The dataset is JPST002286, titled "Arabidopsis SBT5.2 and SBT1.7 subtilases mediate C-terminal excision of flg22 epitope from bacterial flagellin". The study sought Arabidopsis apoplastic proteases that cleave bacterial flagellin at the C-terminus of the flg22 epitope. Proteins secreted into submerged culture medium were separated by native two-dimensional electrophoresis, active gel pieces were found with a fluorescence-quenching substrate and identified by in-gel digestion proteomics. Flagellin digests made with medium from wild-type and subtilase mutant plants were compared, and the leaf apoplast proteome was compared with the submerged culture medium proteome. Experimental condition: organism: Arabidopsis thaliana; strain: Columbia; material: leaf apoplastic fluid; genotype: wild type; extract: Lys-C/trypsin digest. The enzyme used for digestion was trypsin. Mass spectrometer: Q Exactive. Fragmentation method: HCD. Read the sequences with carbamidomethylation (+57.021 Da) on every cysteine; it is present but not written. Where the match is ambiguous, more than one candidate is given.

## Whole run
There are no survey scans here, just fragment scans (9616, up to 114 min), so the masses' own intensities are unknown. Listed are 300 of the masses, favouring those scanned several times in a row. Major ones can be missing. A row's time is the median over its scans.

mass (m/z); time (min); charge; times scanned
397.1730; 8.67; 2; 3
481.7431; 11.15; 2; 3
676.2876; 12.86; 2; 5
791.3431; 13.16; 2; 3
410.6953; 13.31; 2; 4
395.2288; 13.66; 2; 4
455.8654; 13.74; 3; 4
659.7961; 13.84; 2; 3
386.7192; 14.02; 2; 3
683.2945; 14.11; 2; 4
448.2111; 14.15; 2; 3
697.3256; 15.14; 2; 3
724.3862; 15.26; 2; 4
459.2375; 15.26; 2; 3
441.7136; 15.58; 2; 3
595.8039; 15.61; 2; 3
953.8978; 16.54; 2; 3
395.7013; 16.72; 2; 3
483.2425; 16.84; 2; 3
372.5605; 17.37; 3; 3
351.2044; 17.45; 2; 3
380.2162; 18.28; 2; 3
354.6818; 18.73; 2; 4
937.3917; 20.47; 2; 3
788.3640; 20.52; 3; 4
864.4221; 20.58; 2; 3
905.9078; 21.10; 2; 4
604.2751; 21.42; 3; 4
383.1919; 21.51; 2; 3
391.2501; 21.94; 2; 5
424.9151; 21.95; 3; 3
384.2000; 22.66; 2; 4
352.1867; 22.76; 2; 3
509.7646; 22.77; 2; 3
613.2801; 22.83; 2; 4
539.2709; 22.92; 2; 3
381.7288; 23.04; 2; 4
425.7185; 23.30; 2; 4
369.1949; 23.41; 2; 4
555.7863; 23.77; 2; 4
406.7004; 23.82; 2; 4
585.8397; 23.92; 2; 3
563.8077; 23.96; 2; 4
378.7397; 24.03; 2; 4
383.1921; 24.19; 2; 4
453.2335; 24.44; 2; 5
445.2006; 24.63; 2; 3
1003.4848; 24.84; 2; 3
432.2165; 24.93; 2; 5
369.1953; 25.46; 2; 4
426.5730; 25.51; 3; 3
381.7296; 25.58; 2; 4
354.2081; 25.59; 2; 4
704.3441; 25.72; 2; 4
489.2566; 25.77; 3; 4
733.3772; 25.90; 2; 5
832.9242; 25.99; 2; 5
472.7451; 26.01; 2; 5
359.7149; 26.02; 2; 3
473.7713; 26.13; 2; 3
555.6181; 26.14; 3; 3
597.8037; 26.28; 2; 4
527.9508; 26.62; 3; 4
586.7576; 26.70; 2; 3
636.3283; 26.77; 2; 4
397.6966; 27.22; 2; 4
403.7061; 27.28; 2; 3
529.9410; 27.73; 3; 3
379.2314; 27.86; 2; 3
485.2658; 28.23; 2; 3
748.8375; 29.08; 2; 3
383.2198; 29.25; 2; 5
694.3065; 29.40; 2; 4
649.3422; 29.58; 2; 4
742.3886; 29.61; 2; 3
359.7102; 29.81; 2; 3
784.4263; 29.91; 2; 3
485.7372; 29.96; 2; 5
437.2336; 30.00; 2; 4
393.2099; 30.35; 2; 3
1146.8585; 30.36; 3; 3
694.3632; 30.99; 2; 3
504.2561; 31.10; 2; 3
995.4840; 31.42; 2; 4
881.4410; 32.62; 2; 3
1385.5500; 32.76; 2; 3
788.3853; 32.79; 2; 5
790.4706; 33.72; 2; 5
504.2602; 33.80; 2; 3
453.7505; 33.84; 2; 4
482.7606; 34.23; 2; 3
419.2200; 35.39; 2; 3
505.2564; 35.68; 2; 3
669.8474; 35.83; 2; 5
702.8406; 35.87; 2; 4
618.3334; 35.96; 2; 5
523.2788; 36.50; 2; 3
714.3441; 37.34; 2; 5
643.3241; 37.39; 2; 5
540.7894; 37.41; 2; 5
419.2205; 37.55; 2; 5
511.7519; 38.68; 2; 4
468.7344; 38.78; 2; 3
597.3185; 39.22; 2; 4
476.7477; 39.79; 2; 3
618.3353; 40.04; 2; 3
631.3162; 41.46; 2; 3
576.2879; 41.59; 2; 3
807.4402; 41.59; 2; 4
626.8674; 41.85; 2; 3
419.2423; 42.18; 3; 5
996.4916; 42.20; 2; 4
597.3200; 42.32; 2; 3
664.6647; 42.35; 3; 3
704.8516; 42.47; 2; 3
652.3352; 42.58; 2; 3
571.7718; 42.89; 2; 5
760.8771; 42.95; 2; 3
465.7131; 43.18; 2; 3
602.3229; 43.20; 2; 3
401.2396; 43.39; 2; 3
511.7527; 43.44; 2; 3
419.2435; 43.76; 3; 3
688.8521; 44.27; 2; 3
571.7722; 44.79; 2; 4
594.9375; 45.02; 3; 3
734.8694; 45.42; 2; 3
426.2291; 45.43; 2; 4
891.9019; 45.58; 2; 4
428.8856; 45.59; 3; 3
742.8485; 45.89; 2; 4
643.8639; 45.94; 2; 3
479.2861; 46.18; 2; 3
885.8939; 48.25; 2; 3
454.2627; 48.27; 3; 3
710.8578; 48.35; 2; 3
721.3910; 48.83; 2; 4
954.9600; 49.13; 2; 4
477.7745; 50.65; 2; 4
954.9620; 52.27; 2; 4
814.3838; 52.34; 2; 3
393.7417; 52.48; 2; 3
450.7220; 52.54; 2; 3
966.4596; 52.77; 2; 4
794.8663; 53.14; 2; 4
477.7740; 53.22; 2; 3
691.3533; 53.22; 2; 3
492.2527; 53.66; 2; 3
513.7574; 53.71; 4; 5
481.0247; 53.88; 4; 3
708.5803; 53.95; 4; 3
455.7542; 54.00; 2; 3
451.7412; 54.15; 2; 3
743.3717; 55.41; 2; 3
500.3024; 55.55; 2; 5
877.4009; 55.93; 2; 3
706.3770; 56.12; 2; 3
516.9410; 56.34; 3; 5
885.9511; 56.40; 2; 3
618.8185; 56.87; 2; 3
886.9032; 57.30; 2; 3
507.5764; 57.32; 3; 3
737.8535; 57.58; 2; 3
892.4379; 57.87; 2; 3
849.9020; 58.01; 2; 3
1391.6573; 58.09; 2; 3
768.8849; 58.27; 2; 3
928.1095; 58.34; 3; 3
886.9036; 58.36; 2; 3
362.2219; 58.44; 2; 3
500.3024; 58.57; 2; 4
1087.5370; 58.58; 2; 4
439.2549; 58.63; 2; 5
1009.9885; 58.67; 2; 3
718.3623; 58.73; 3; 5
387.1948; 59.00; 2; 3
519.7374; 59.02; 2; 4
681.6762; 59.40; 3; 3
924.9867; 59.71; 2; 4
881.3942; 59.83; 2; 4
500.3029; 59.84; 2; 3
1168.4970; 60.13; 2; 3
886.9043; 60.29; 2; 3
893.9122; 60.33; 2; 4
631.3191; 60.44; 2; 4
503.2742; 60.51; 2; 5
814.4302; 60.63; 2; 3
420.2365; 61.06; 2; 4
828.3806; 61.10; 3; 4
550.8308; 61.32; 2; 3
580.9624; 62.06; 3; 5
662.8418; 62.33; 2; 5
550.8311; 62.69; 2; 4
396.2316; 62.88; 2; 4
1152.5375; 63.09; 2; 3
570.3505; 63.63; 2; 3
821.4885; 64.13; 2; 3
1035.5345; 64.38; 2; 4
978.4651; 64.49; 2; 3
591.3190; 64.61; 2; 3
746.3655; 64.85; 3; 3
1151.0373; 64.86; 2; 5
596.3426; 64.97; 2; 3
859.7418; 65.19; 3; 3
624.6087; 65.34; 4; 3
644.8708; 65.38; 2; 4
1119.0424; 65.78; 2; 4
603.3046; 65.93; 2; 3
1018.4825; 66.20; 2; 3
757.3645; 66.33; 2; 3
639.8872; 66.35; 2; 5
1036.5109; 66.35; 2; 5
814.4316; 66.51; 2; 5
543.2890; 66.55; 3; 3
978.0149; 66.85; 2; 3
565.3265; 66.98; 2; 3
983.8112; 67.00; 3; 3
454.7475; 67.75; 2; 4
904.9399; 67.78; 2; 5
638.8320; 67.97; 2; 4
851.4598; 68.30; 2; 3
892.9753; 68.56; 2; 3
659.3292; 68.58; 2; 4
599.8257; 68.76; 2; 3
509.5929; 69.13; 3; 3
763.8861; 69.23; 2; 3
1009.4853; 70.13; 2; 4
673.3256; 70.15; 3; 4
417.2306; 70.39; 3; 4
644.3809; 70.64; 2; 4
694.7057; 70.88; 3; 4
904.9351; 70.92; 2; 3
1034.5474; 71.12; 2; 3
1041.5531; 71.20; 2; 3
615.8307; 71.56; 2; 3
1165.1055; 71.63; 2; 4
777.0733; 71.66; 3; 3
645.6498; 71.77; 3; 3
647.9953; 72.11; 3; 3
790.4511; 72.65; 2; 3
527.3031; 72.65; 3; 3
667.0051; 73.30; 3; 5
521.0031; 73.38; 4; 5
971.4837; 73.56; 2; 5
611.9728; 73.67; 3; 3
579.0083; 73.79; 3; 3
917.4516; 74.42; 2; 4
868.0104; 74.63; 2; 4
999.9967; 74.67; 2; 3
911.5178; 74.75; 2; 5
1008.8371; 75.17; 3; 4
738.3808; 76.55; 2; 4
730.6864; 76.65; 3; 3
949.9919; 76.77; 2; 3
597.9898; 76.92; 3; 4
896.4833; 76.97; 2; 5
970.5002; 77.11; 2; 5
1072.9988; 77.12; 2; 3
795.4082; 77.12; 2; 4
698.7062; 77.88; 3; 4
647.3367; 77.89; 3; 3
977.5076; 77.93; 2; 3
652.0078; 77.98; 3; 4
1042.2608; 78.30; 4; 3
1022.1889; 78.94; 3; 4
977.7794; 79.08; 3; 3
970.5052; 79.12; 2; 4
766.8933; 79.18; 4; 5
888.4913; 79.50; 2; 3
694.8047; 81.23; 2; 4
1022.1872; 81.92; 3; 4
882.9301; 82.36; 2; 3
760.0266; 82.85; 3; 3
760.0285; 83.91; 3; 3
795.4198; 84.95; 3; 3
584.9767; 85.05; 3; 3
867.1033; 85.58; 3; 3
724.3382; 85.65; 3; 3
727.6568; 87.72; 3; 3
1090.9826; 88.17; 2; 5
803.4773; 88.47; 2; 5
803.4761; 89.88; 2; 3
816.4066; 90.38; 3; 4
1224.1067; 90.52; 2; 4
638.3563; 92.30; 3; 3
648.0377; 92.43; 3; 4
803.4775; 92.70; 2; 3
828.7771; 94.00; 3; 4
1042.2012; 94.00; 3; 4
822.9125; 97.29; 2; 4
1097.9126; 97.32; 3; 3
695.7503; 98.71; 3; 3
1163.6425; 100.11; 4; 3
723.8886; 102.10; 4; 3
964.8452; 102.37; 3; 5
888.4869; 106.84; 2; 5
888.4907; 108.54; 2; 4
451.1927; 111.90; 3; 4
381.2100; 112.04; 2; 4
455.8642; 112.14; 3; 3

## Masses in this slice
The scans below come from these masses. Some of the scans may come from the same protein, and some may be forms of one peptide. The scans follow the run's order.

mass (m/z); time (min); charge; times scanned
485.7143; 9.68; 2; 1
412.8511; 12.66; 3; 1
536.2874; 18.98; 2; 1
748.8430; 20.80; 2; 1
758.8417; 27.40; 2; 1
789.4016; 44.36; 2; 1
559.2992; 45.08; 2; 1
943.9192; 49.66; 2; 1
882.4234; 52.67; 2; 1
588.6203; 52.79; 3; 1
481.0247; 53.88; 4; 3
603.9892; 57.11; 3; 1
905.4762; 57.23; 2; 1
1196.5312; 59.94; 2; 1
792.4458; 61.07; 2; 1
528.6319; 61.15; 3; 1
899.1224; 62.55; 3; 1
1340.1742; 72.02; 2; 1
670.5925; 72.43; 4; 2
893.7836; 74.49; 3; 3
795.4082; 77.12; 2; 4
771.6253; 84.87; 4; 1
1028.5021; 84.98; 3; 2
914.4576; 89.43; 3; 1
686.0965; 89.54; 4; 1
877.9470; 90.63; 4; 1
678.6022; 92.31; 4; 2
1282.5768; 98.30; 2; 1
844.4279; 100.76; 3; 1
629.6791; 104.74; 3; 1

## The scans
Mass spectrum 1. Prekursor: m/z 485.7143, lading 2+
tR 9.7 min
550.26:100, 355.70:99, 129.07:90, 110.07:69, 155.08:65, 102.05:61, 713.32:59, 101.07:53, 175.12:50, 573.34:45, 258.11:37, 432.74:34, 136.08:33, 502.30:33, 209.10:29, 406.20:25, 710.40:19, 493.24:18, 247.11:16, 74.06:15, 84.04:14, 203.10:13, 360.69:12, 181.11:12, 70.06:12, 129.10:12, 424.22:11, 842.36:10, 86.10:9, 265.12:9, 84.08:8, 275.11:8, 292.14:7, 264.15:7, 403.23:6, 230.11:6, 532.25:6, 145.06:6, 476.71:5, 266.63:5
ID: GAEYGSGSSR (confidence 99%)
Annotated peaks:
84.04,immonium E-H2O
101.07,a2
102.05,immonium E
129.07,b2
136.08,immonium Y
145.06,int GS
175.12,y1
230.11,a3
258.11,b3
266.63,y6-H2O²⁺
406.20,y4
476.71,precursor-H2O²⁺
493.24,y5
532.25,y6-H2O
550.26,y6
713.32,y7
842.36,y8

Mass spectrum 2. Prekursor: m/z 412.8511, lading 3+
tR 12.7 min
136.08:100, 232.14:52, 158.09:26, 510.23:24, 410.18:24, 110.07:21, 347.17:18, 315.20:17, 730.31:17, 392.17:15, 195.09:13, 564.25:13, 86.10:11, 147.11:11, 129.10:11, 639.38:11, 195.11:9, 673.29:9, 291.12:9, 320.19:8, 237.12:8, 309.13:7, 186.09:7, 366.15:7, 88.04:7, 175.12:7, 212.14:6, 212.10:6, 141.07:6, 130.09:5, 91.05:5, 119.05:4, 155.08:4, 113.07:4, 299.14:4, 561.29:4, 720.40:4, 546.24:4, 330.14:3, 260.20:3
ID: unassigned

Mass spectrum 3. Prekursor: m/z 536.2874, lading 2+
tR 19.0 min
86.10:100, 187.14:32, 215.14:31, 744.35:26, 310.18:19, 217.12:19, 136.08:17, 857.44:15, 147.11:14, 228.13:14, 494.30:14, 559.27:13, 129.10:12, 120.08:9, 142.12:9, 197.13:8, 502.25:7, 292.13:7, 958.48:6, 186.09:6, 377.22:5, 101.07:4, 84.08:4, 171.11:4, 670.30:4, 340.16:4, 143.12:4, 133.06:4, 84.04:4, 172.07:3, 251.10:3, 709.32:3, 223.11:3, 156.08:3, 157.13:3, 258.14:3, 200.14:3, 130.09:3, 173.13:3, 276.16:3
ID: ITIGQGPEEK (confidence 99%)
Annotated peaks:
84.04,immonium E-H2O
84.08,immonium K-NH3
86.10,immonium L/I
101.07,immonium Q
129.10,y1-H2O
130.09,y1-NH3
143.12,int IG-CO
147.11,y1
171.11,int IG
186.09,int GQ
187.14,a2
197.13,b2-H2O
215.14,b2
258.14,y2-H2O
276.16,y2
340.16,int GQGP
502.25,y4
559.27,y5
670.30,y6-NH3
744.35,y7
857.44,y8
958.48,y9

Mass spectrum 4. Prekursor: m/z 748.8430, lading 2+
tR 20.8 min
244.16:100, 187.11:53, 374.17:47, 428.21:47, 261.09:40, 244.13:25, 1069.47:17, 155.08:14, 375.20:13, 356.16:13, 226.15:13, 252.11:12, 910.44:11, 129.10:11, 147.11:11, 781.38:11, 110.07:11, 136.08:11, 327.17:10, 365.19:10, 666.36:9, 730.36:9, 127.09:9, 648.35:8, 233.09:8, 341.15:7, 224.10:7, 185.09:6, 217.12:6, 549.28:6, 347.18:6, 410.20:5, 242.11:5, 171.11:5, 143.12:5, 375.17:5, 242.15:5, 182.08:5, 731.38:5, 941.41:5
ID: HNITTVDCQPSGPA (confidence 99%)
Annotated peaks:
110.07,immonium H
187.11,y2
224.10,int PSG-H2O
242.11,int PSG
244.13,y3
252.11,b2
347.18,b3-H2O
365.19,b3
410.20,y5-H2O
428.21,y5
549.28,b5-H2O
648.35,b6-H2O
666.36,b6
781.38,b7
941.41,b8
1069.47,b9

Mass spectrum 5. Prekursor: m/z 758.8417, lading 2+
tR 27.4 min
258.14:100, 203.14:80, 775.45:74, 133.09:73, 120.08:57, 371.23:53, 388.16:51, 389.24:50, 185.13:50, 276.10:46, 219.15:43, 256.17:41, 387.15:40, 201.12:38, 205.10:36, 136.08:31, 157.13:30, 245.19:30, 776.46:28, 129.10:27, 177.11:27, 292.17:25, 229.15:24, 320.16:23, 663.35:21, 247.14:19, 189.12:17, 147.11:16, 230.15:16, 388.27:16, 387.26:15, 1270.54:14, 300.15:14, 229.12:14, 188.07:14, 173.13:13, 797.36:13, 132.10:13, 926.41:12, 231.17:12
ID: VFTDQENCYNVK (confidence 85%)
Annotated peaks:
120.08,immonium F
129.10,y1-H2O
136.08,immonium Y
147.11,y1
219.15,a2
229.15,y2-NH3
247.14,b2
797.36,y6
926.41,y7
1270.54,y10

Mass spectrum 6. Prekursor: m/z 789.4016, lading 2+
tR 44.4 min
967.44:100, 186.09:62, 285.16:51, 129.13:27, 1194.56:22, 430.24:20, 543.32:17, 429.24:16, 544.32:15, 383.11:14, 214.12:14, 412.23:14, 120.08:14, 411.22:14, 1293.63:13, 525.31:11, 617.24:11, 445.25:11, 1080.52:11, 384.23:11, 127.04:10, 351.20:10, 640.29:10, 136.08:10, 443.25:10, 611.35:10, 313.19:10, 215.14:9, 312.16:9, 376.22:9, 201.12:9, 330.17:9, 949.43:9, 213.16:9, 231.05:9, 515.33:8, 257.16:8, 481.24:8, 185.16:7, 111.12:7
ID: ANVVNIPTESSDGFK (confidence 90%)
Annotated peaks:
120.08,immonium F
186.09,b2
214.12,int NV
257.16,a3
285.16,b3
313.19,int NVV
351.20,y3
384.23,b4
481.24,b5-NH3
611.35,b6
617.24,int PTESSD
640.29,y6
949.43,y9-H2O
967.44,y9
1080.52,y10
1194.56,y11
1293.63,y12

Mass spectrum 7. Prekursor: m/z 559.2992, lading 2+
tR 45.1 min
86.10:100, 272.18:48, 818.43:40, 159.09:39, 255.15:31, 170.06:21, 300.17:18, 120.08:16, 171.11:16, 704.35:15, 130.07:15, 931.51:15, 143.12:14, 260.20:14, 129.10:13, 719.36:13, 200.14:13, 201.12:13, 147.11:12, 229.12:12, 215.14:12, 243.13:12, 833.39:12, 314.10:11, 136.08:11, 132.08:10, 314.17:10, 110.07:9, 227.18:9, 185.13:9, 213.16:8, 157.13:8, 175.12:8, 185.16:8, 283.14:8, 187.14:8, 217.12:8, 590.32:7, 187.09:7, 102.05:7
ID: WLVENTDIK (confidence 99%)
Annotated peaks:
86.10,immonium L/I
102.05,immonium E
129.10,y1-H2O
147.11,y1
159.09,immonium W
185.16,int LV-CO
201.12,int VE-CO
213.16,int LV
229.12,int VE
260.20,y2
272.18,a2
300.17,b2
590.32,y5
719.36,y6
818.43,y7
931.51,y8

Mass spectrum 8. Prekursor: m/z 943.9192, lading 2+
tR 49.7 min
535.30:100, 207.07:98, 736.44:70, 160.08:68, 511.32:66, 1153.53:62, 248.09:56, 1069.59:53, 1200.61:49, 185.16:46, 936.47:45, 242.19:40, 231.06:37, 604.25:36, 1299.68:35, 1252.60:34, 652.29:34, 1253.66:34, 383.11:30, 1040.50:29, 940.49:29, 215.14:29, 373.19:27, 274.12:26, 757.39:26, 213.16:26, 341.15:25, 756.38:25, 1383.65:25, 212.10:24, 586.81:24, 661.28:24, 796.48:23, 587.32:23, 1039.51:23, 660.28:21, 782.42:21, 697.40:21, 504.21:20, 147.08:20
ID: NPEYMVGTTELPGYCR (confidence 90%)
Annotated peaks:
212.10,b2
341.15,b3
504.21,b4
652.29,y5
1153.53,y10
1252.60,y11
1383.65,y12

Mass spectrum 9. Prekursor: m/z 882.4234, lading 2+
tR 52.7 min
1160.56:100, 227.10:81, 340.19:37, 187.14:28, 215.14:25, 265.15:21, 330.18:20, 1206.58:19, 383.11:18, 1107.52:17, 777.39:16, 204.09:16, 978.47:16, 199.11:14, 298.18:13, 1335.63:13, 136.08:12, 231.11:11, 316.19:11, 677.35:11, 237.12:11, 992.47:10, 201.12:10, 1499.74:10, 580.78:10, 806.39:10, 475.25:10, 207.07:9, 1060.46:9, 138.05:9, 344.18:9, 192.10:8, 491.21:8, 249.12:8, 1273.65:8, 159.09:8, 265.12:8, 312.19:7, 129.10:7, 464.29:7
ID: YTPEIPAWESSEGLGK (confidence 90%)
Annotated peaks:
129.10,y1-H2O
136.08,immonium Y
159.09,immonium W
237.12,a2
265.12,b2
340.19,int PEI
491.21,b4
580.78,y11²⁺
677.35,y7
806.39,y8
992.47,y9
1160.56,y11
1273.65,y12
1499.74,y14

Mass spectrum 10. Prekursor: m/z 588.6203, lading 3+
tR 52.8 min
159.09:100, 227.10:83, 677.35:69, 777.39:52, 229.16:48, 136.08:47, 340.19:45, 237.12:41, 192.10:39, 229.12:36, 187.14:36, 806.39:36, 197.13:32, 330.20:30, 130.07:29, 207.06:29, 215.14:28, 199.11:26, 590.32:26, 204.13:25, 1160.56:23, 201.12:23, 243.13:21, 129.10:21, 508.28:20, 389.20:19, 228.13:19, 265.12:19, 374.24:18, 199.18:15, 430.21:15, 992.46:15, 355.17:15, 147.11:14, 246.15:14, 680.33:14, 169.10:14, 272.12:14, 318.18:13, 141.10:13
Same neutral mass as scan 9, at another charge and at about the same time. Shared peaks include scan 9's b2, y7, y8, y9 and y11.
ID: YTPEIPAWESSEGLGK (confidence 99%)
Annotated peaks:
129.10,y1-H2O
136.08,immonium Y
147.11,y1
159.09,immonium W
204.13,y2
228.13,int GLG
237.12,a2
265.12,b2
340.19,int PEI
355.17,int PAW
374.24,y4
508.28,int PEIPA
590.32,y6
677.35,y7
806.39,y8
992.46,y9
1160.56,y11

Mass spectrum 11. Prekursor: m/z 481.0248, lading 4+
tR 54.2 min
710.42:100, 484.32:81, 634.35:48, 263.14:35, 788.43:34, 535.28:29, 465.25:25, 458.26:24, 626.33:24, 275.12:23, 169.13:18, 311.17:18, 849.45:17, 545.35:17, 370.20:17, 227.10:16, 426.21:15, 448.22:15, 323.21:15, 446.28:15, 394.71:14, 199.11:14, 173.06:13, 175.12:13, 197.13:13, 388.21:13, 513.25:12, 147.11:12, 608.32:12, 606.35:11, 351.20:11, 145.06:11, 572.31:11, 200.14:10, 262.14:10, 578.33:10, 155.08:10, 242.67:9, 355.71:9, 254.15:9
ID: HHLFVPGPVNIPEPVIR (confidence 99%)
Annotated peaks:
155.08,int PG
169.13,int VP-CO
175.12,y1
197.13,int VP
199.11,int PE-CO
227.10,int PE
242.67,y4²⁺
275.12,b2
311.17,int PVN
351.20,int VPGP
355.71,y6²⁺
370.20,b3-H2O
388.21,b3
394.71,b7²⁺
465.25,int PGPVN
484.32,y4
535.28,b4
578.33,int PGPVNI
606.35,a5
634.35,b5
710.42,y6

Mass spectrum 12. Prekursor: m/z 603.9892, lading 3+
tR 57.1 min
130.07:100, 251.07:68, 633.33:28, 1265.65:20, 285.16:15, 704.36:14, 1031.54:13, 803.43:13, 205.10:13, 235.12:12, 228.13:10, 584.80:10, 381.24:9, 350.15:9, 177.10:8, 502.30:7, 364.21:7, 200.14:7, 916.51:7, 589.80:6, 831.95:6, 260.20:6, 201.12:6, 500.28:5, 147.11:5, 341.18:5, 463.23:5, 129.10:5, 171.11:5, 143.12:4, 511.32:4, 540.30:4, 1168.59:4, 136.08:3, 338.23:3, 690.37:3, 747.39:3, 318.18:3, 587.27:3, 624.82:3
ID: FGLNIPHDIVSDNGALK (confidence 99%)
Annotated peaks:
129.10,y1-H2O
147.11,y1
177.10,a2
205.10,b2
260.20,y2
285.16,int GLN
318.18,b3
350.15,int PHD
463.23,int IPHD
502.30,y5
584.80,y11²⁺
633.33,y12²⁺
704.36,y7
803.43,y8
831.95,y16²⁺
916.51,y9
1031.54,y10
1168.59,y11
1265.65,y12

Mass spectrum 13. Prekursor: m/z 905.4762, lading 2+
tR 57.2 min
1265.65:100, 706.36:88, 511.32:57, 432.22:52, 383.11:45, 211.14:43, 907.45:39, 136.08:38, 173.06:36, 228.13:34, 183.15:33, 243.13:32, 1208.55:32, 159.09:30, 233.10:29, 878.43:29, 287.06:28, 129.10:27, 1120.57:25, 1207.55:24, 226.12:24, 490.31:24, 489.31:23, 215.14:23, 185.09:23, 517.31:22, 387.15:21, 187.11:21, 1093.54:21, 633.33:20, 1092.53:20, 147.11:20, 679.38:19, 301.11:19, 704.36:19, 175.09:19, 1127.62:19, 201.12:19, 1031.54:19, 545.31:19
Same neutral mass as scan 12, at another charge and at about the same time. The peaks in common include scan 12's y1, y7, y10, y12 and y12²⁺.
ID: FGLNIPHDIVSDNGALK (confidence 90%)
Annotated peaks:
129.10,y1-H2O
147.11,y1
432.22,b4
517.31,a5
545.31,b5
633.33,y12²⁺
704.36,y7
1031.54,y10
1265.65,y12

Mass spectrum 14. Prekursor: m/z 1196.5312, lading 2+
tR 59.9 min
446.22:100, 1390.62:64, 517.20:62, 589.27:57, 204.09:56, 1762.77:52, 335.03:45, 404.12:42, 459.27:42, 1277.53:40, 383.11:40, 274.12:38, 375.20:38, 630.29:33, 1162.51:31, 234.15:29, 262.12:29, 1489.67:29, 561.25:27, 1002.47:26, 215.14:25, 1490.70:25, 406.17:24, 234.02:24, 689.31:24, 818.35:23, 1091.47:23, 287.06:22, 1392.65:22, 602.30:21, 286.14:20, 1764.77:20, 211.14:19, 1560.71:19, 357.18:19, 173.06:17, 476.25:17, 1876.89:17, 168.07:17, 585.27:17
ID: LCDQISDAVLDACLEQDPDSK (confidence 99%)
Annotated peaks:
234.15,y2
274.12,b2
286.14,int DAV
357.18,int DQI
404.12,int CDQ
446.22,y4
517.20,b4
561.25,y5
602.30,a5
630.29,b5
689.31,y6
818.35,y7
1002.47,b9
1091.47,y9
1162.51,y10
1277.53,y11
1390.62,y12
1489.67,y13
1560.71,y14
1762.77,y16

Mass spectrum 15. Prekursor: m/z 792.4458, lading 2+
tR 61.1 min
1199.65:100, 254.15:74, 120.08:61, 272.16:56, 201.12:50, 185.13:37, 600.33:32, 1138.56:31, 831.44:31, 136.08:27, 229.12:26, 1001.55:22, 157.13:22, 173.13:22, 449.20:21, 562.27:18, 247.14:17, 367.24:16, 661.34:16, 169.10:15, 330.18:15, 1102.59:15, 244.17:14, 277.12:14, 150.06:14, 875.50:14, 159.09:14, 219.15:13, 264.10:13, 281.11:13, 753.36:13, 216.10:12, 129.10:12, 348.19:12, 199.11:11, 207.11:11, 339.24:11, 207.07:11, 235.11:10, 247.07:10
ID: ALSLPTGLGIVCASPK (confidence 99%)
Annotated peaks:
129.10,y1-H2O
157.13,a2
173.13,int LS-CO
185.13,b2
199.11,int PT
201.12,int LS
244.17,y2
254.15,b3-H2O
272.16,b3
367.24,b4-H2O
562.27,y5
600.33,y12²⁺
661.34,y6
831.44,y8
1001.55,y10
1102.59,y11
1199.65,y12

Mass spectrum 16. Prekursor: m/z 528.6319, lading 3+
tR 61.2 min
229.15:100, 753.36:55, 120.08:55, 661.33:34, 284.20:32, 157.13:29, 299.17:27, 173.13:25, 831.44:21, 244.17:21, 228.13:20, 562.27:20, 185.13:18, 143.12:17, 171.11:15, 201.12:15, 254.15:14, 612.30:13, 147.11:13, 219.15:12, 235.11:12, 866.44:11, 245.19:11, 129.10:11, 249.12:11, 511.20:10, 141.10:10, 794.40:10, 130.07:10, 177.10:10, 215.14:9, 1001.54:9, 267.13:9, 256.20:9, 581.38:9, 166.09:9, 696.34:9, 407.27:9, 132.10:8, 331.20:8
The same neutral mass as scan 15, at another charge and at about the same time. The peaks in common include that scan's b2, y2, y5, y6, y8 and y10.
ID: ALSLPTGLGIVCASPK (confidence 99%)
Annotated peaks:
129.10,y1-H2O
147.11,y1
157.13,a2
185.13,b2
228.13,int GLG
244.17,y2
254.15,b3-H2O
284.20,int LGI
331.20,y3
562.27,y5
661.33,y6
831.44,y8
1001.54,y10

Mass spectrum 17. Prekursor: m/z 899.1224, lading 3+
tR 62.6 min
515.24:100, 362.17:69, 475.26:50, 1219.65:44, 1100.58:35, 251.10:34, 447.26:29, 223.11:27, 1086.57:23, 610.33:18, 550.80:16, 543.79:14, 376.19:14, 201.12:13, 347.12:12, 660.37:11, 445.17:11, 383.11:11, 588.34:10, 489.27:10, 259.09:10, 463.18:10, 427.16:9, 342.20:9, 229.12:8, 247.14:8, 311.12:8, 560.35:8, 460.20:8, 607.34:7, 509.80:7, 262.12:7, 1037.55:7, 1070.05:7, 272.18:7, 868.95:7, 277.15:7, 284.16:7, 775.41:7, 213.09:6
ID: EEWISNTVTAVM(+15.99)VPPHIDGSEIVR (confidence 60%)
Annotated peaks:
259.09,b2
427.16,b3-H2O
445.17,b3
610.33,y11²⁺
660.37,y6
868.95,y16²⁺
1219.65,y11

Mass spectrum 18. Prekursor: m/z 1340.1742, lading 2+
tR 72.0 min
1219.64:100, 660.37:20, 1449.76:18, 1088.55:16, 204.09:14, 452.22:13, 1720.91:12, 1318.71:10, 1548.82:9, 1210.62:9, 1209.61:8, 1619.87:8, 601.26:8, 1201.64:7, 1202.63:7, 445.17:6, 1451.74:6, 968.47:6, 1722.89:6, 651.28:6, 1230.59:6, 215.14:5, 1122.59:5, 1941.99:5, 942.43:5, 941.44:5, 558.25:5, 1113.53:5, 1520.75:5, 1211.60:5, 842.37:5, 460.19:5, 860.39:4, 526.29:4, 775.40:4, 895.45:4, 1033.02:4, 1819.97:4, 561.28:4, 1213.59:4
ID: EEWISNTVTAVMVPPHIDGSEIVR (confidence 99%)
Annotated peaks:
445.17,b3
558.25,b4
660.37,y6
775.40,y7
842.37,b7-H2O
860.39,b7
941.44,b8-H2O
942.43,b8-NH3
1113.53,b10-H2O
1122.59,y10
1201.64,y11-H2O
1202.63,y11-NH3
1213.59,b11-NH3
1219.64,y11
1230.59,b11
1318.71,y12
1449.76,y13
1548.82,y14
1619.87,y15
1720.91,y16
1819.97,y17

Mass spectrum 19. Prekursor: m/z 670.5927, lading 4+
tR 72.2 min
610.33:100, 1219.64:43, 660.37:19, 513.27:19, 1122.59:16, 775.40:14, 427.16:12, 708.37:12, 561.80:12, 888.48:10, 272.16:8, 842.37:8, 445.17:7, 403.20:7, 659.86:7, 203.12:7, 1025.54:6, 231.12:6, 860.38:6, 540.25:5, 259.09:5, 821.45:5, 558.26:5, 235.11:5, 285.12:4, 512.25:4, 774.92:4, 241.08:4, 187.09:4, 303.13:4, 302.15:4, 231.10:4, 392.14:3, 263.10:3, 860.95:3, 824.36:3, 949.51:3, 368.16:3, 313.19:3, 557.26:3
The same neutral mass as scan 18, in a different charge state and at about the same time. Shared peaks include scan 18's b3, b4, b7, y6, y7, y10 and y11.
ID: EEWISNTVTAVMVPPHIDGSEIVR (confidence 99%)
Annotated peaks:
203.12,int VM-CO
231.10,a2
231.12,int VM
241.08,b2-H2O
259.09,b2
272.16,int VTA
285.12,int SNT-H2O
302.15,int AVM
303.13,int SNT
403.20,int TAVM
427.16,b3-H2O
445.17,b3
513.27,y9²⁺
540.25,b4-H2O
558.26,b4
561.80,y10²⁺
610.33,y11²⁺
659.86,y12²⁺
660.37,y6
774.92,y14²⁺
775.40,y7
842.37,b7-H2O
860.38,b7
860.95,y16²⁺
888.48,y8
1025.54,y9
1122.59,y10
1219.64,y11
Probable co-eluting peptide: DFEQIGEFLSR, 2+, precursor 670.83. Ions: b2 263.10, b3 392.14, y6 708.37, y7 821.45, y8 949.51

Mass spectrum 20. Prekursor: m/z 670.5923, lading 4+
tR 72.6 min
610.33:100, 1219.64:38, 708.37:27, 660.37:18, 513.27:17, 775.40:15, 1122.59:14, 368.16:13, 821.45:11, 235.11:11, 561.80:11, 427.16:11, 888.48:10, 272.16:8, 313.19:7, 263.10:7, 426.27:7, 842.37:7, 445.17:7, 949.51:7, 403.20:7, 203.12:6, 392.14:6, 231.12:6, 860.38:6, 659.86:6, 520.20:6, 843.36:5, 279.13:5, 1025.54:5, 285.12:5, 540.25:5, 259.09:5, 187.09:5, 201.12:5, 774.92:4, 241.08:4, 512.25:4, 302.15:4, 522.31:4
The same precursor as scan 19 and at about the same time. Shared peaks include that scan's y9, y9²⁺, y10, y10²⁺, y11, y11²⁺, y12²⁺ and y14²⁺.
ID: EEWISNTVTAVMVPPHIDGSEIVR (confidence 90%)
Annotated peaks:
201.12,int IS
203.12,int VM-CO
231.12,int VM
241.08,b2-H2O
259.09,b2
272.16,int VTA
302.15,int AVM
403.20,int TAVM
427.16,b3-H2O
445.17,b3
513.27,y9²⁺
540.25,b4-H2O
561.80,y10²⁺
610.33,y11²⁺
659.86,y12²⁺
660.37,y6
774.92,y14²⁺
775.40,y7
842.37,b7-H2O
843.36,b7-NH3
860.38,b7
888.48,y8
1025.54,y9
1122.59,y10
1219.64,y11

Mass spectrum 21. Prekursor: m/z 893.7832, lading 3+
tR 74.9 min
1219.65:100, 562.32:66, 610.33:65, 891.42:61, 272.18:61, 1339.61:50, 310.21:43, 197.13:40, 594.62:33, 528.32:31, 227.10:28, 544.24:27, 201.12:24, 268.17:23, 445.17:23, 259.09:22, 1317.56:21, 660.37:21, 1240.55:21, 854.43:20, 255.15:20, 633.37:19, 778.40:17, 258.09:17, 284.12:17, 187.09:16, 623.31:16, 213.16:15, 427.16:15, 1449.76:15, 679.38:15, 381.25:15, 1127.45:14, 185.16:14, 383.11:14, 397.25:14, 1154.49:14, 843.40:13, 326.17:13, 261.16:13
Same neutral mass as scan 18, at another charge, but 3 min later. The peaks in common include scan 18's b3, y6, y11 and y13.
ID: EEWISNTVTAVMVPPHIDGSEIVR (confidence 60%)
Annotated peaks:
259.09,b2
427.16,b3-H2O
445.17,b3
610.33,y11²⁺
660.37,y6
1219.65,y11
1449.76,y13

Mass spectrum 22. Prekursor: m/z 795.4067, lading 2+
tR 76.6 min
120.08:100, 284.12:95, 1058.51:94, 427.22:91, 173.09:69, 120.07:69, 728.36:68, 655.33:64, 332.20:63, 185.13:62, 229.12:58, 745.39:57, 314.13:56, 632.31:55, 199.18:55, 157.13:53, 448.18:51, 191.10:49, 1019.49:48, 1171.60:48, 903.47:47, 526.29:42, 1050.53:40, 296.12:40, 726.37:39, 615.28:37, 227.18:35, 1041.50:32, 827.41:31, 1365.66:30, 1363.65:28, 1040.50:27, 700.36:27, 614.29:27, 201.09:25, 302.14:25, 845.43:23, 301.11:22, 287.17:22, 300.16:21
ID: ILTGSVGSFFSEFAK (confidence 60%)
Annotated peaks:
120.08,immonium F
199.18,a2
227.18,b2
728.36,y6
1019.49,y9
1363.65,y13

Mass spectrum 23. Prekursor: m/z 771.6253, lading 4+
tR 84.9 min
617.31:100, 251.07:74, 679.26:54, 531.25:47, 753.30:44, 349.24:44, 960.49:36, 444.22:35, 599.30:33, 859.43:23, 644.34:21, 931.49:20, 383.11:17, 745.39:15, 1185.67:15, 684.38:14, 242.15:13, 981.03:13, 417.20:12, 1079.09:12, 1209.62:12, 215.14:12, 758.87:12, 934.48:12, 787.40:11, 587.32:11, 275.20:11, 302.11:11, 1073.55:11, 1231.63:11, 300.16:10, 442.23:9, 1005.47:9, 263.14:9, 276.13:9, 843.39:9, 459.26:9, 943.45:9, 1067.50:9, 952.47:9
ID: TTSGTPFLFPTTGTGAWESALTNTLSPGDR (confidence 90%)
Annotated peaks:
300.16,int PTT
444.22,y4
459.26,int TPFL
531.25,y5
644.34,y6
745.39,y7
787.40,b8-H2O
859.43,y8
934.48,b9-H2O
943.45,y9-NH3
960.49,y9
1073.55,y10
1231.63,y12

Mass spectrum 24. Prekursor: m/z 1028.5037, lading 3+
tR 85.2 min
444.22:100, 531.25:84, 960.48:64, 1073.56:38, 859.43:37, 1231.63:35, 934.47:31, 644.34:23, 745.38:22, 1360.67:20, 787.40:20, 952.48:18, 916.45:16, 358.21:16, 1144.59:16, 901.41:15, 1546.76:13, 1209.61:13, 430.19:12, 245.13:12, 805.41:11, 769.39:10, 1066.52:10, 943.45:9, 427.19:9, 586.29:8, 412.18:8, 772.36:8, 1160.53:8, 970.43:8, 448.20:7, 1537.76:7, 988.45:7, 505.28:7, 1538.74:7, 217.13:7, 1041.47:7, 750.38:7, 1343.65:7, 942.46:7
The same neutral mass as scan 23, in a different charge state and at about the same time. The peaks in common include that scan's y4, y5, y6, y7, y8, y9, y10 and y12.
ID: TTSGTPFLFPTTGTGAWESALTNTLSPGDR (confidence 90%)
Annotated peaks:
217.13,int PF-CO
245.13,int PF
358.21,int PFL
427.19,y4-NH3
430.19,b5-H2O
444.22,y4
448.20,b5
505.28,int PFLF
531.25,y5
644.34,y6
745.38,y7
787.40,b8-H2O
805.41,b8
859.43,y8
934.47,b9-H2O
942.46,y9-H2O
943.45,y9-NH3
952.48,b9
960.48,y9
1066.52,y21²⁺
1073.56,y10
1144.59,y11
1231.63,y12
1343.65,y13-NH3
1360.67,y13
1537.76,b16
1546.76,y14

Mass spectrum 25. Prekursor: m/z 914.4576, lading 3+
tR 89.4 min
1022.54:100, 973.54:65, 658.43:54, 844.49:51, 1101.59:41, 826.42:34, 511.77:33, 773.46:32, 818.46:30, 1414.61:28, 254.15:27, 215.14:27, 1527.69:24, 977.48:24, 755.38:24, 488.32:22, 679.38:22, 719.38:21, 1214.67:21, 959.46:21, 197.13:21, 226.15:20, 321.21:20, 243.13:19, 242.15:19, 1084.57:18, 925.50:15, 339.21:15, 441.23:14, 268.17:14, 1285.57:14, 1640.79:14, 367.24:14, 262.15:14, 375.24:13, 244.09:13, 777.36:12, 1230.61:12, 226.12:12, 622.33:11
ID: IENEEGLTHFDEILQEADGIILSR (confidence 99%)
Annotated peaks:
215.14,a2
242.15,int LQ
243.13,b2
244.09,int EN
262.15,y2
321.21,y6-NH3²⁺
375.24,y3
488.32,y4
658.43,y6
773.46,y7
844.49,y8
973.54,y9
1084.57,y10-NH3
1101.59,y10
1214.67,y11
1285.57,b11
1414.61,b12
1527.69,b13
1640.79,b14

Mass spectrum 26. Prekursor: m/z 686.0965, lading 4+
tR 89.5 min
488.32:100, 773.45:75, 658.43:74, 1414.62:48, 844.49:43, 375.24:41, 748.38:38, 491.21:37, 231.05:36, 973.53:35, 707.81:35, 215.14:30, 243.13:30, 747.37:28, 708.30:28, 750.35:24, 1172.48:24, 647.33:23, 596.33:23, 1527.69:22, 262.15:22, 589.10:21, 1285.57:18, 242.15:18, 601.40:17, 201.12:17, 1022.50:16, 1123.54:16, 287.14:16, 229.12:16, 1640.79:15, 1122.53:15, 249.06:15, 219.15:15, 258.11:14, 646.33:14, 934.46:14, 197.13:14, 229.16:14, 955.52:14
Same neutral mass as scan 25, at another charge and at about the same time. The peaks in common include scan 25's b14, y2, y3, y4, y6, y7, y8 and y9.
ID: IENEEGLTHFDEILQEADGIILSR (confidence 99%)
Annotated peaks:
201.12,int LS
215.14,a2
242.15,int LQ
243.13,b2
258.11,int QE
262.15,y2
375.24,y3
488.32,y4
601.40,y5
658.43,y6
707.81,b12²⁺
773.45,y7
844.49,y8
955.52,y9-H2O
973.53,y9
1285.57,b11
1414.62,b12
1527.69,b13
1640.79,b14

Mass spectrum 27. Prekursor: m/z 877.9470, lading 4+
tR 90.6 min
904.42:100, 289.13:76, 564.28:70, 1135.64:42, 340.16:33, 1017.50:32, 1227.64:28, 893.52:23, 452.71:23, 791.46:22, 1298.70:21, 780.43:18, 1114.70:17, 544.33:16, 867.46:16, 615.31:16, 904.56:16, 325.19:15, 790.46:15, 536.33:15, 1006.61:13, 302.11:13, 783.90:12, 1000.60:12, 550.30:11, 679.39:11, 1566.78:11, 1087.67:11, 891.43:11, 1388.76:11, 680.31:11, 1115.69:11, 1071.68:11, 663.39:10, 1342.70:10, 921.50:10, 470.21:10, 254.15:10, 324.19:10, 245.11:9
ID: TILESHVILEYIDETWPQNPILPQDPYER (confidence 90%)
Annotated peaks:
325.19,int NPI
340.16,int PQN
452.71,y7²⁺
550.30,int PQNPI
564.28,y4
780.43,b7
783.90,y13²⁺
893.52,b8
904.42,y7
1017.50,y8
1135.64,b10
1227.64,y10
1298.70,b11
1342.70,b23-H2O²⁺
1566.78,y13

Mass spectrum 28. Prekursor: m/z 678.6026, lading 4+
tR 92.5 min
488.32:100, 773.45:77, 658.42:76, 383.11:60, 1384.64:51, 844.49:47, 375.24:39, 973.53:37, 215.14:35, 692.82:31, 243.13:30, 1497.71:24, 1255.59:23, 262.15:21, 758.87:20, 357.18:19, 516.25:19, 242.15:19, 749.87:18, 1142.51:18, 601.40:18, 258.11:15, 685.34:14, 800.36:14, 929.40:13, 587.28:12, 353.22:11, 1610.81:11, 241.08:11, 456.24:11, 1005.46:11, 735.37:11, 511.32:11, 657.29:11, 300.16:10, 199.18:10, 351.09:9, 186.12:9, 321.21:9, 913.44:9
ID: IENVEGLTHFDEILQEADGIILSR (confidence 99%)
Annotated peaks:
215.14,a2
242.15,int LQ
243.13,b2
258.11,int QE
262.15,y2
300.16,int EGL
321.21,y6-NH3²⁺
357.18,b3
375.24,y3
456.24,b4
488.32,y4
601.40,y5
658.42,y6
692.82,b12²⁺
773.45,y7
844.49,y8
973.53,y9
1255.59,b11
1384.64,b12
1497.71,b13
1610.81,b14

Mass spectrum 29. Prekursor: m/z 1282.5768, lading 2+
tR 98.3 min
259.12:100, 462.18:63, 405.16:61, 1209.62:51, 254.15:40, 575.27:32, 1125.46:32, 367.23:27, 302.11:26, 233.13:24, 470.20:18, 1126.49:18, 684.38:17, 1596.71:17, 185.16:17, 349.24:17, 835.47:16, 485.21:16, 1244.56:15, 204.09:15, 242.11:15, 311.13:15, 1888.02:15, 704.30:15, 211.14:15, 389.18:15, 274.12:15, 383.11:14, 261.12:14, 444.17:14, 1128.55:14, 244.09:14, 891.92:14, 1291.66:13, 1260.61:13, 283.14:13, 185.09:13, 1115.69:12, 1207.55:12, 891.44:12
ID: no reliable match

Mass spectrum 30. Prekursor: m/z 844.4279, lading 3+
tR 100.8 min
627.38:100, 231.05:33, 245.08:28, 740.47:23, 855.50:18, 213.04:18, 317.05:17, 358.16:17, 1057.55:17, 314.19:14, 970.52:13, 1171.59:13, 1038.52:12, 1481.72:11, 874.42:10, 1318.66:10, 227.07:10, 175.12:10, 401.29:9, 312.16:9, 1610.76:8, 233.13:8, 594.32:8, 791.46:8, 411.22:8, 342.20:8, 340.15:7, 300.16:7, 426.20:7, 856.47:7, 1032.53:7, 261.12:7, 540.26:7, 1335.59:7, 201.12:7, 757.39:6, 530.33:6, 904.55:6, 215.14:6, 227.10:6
ID: EDIVTIIHEYFNSDDIPELIR (confidence 99%)
Annotated peaks:
175.12,y1
201.12,int VT
215.14,int TI
227.07,b2-H2O
227.10,int PE
245.08,b2
314.19,y5²⁺
340.15,b3-H2O
358.16,b3
401.29,y3
530.33,y4
540.26,b5-H2O
627.38,y5
740.47,y6
855.50,y7
874.42,y14²⁺
970.52,y8
1032.53,b9-H2O
1057.55,y9
1171.59,y10
1318.66,y11
1481.72,y12
1610.76,y13

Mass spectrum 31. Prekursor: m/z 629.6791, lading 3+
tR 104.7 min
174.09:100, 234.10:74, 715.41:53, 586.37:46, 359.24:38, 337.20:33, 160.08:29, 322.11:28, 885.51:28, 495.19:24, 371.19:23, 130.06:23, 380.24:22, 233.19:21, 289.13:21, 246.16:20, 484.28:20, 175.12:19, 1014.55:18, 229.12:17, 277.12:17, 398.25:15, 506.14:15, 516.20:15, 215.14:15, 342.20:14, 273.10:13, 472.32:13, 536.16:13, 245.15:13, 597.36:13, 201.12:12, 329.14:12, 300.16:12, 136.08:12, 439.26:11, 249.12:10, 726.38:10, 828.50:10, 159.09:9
ID: AALDLIFEEGLENIIAR (confidence 99%)
Annotated peaks:
175.12,y1
246.16,y2
300.16,int ALD
342.20,int LDL
359.24,y3
371.19,b4
472.32,y4
484.28,b5
586.37,y5
597.36,b6
715.41,y6
828.50,y7
885.51,y8
1014.55,y9

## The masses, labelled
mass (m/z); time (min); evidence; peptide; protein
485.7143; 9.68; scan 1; GAEYGSGSSR; ACO1 (or a close relative)
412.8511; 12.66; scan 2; unknown; -
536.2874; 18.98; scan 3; ITIGQGPEEK; THFS
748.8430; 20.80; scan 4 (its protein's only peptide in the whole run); HNITTVDCQPSGPA; NTF2A (rests on one peptide)
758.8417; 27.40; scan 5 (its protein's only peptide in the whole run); VFTDQENCYNVK; AT2G44210 protein (B9DGK6) (rests on one peptide)
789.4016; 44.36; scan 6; ANVVNIPTESSDGFK; MMT1
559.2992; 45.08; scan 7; WLVENTDIK; CYCLASE1 (or a close relative)
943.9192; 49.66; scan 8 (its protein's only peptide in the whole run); NPEYMVGTTELPGYCR; P4H4 (rests on one peptide)
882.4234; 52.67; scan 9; YTPEIPAWESSEGLGK; CYCLASE1
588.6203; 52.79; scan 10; YTPEIPAWESSEGLGK; CYCLASE1
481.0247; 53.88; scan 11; HHLFVPGPVNIPEPVIR; AGT1
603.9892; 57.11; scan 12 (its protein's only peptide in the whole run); FGLNIPHDIVSDNGALK; PRP4 (rests on one peptide)
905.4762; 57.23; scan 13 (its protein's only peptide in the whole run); FGLNIPHDIVSDNGALK; PRP4 (rests on one peptide)
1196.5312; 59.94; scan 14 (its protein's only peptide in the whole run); LCDQISDAVLDACLEQDPDSK; SAM1 (or a close relative) (rests on one peptide)
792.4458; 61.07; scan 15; ALSLPTGLGIVCASPK; AGT1
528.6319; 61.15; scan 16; ALSLPTGLGIVCASPK; AGT1
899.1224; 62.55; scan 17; EEWISNTVTAVM(+15.99)VPPHIDGSEIVR (uncertain); AGT1, if the peptide is right
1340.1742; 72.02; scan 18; EEWISNTVTAVMVPPHIDGSEIVR; AGT1
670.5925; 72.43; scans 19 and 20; EEWISNTVTAVMVPPHIDGSEIVR; AGT1
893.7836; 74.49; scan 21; EEWISNTVTAVMVPPHIDGSEIVR (uncertain); AGT1, if the peptide is right
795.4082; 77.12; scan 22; ILTGSVGSFFSEFAK (uncertain); PER3, if the peptide is right
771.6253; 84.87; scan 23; TTSGTPFLFPTTGTGAWESALTNTLSPGDR; AGT1
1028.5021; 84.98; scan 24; TTSGTPFLFPTTGTGAWESALTNTLSPGDR; AGT1
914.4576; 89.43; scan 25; IENEEGLTHFDEILQEADGIILSR; Pyruvate kinase (Q9SJQ0)
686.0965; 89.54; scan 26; IENEEGLTHFDEILQEADGIILSR; Pyruvate kinase (Q9SJQ0)
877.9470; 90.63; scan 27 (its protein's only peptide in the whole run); TILESHVILEYIDETWPQNPILPQDPYER; GSTU5 (rests on one peptide)
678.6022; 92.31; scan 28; IENVEGLTHFDEILQEADGIILSR; a variant or close relative of Pyruvate kinase (Q9SJQ0)
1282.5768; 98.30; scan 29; unknown; -
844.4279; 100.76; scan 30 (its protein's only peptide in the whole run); EDIVTIIHEYFNSDDIPELIR; MRF3 (rests on one peptide)
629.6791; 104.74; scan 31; AALDLIFEEGLENIIAR; AGT1

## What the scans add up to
- Scans 7, 9 and 10: 2 peptides of Cyclase-like protein 1 (CYCLASE1, Q93V74, Arabidopsis thaliana). These scans cover residues 47-62 and 180-188 of its 255 residues. 1 of the peptides could also come from a close relative.
- Scans 11, 15, 16, 18, 19, 20, 23, 24 and 31: 5 peptides of Serine--glyoxylate aminotransferase (AGT1, Q56YA5, Arabidopsis thaliana). These scans cover residues 10-26, 57-86, 202-217, 261-277 and 301-324 of its 401 residues. Scans 17 and 21 may belong here too.
- Scans 25, 26 and 28: 2 peptides of Pyruvate kinase (At2g36580, Q9SJQ0, Arabidopsis thaliana) or of its close relatives.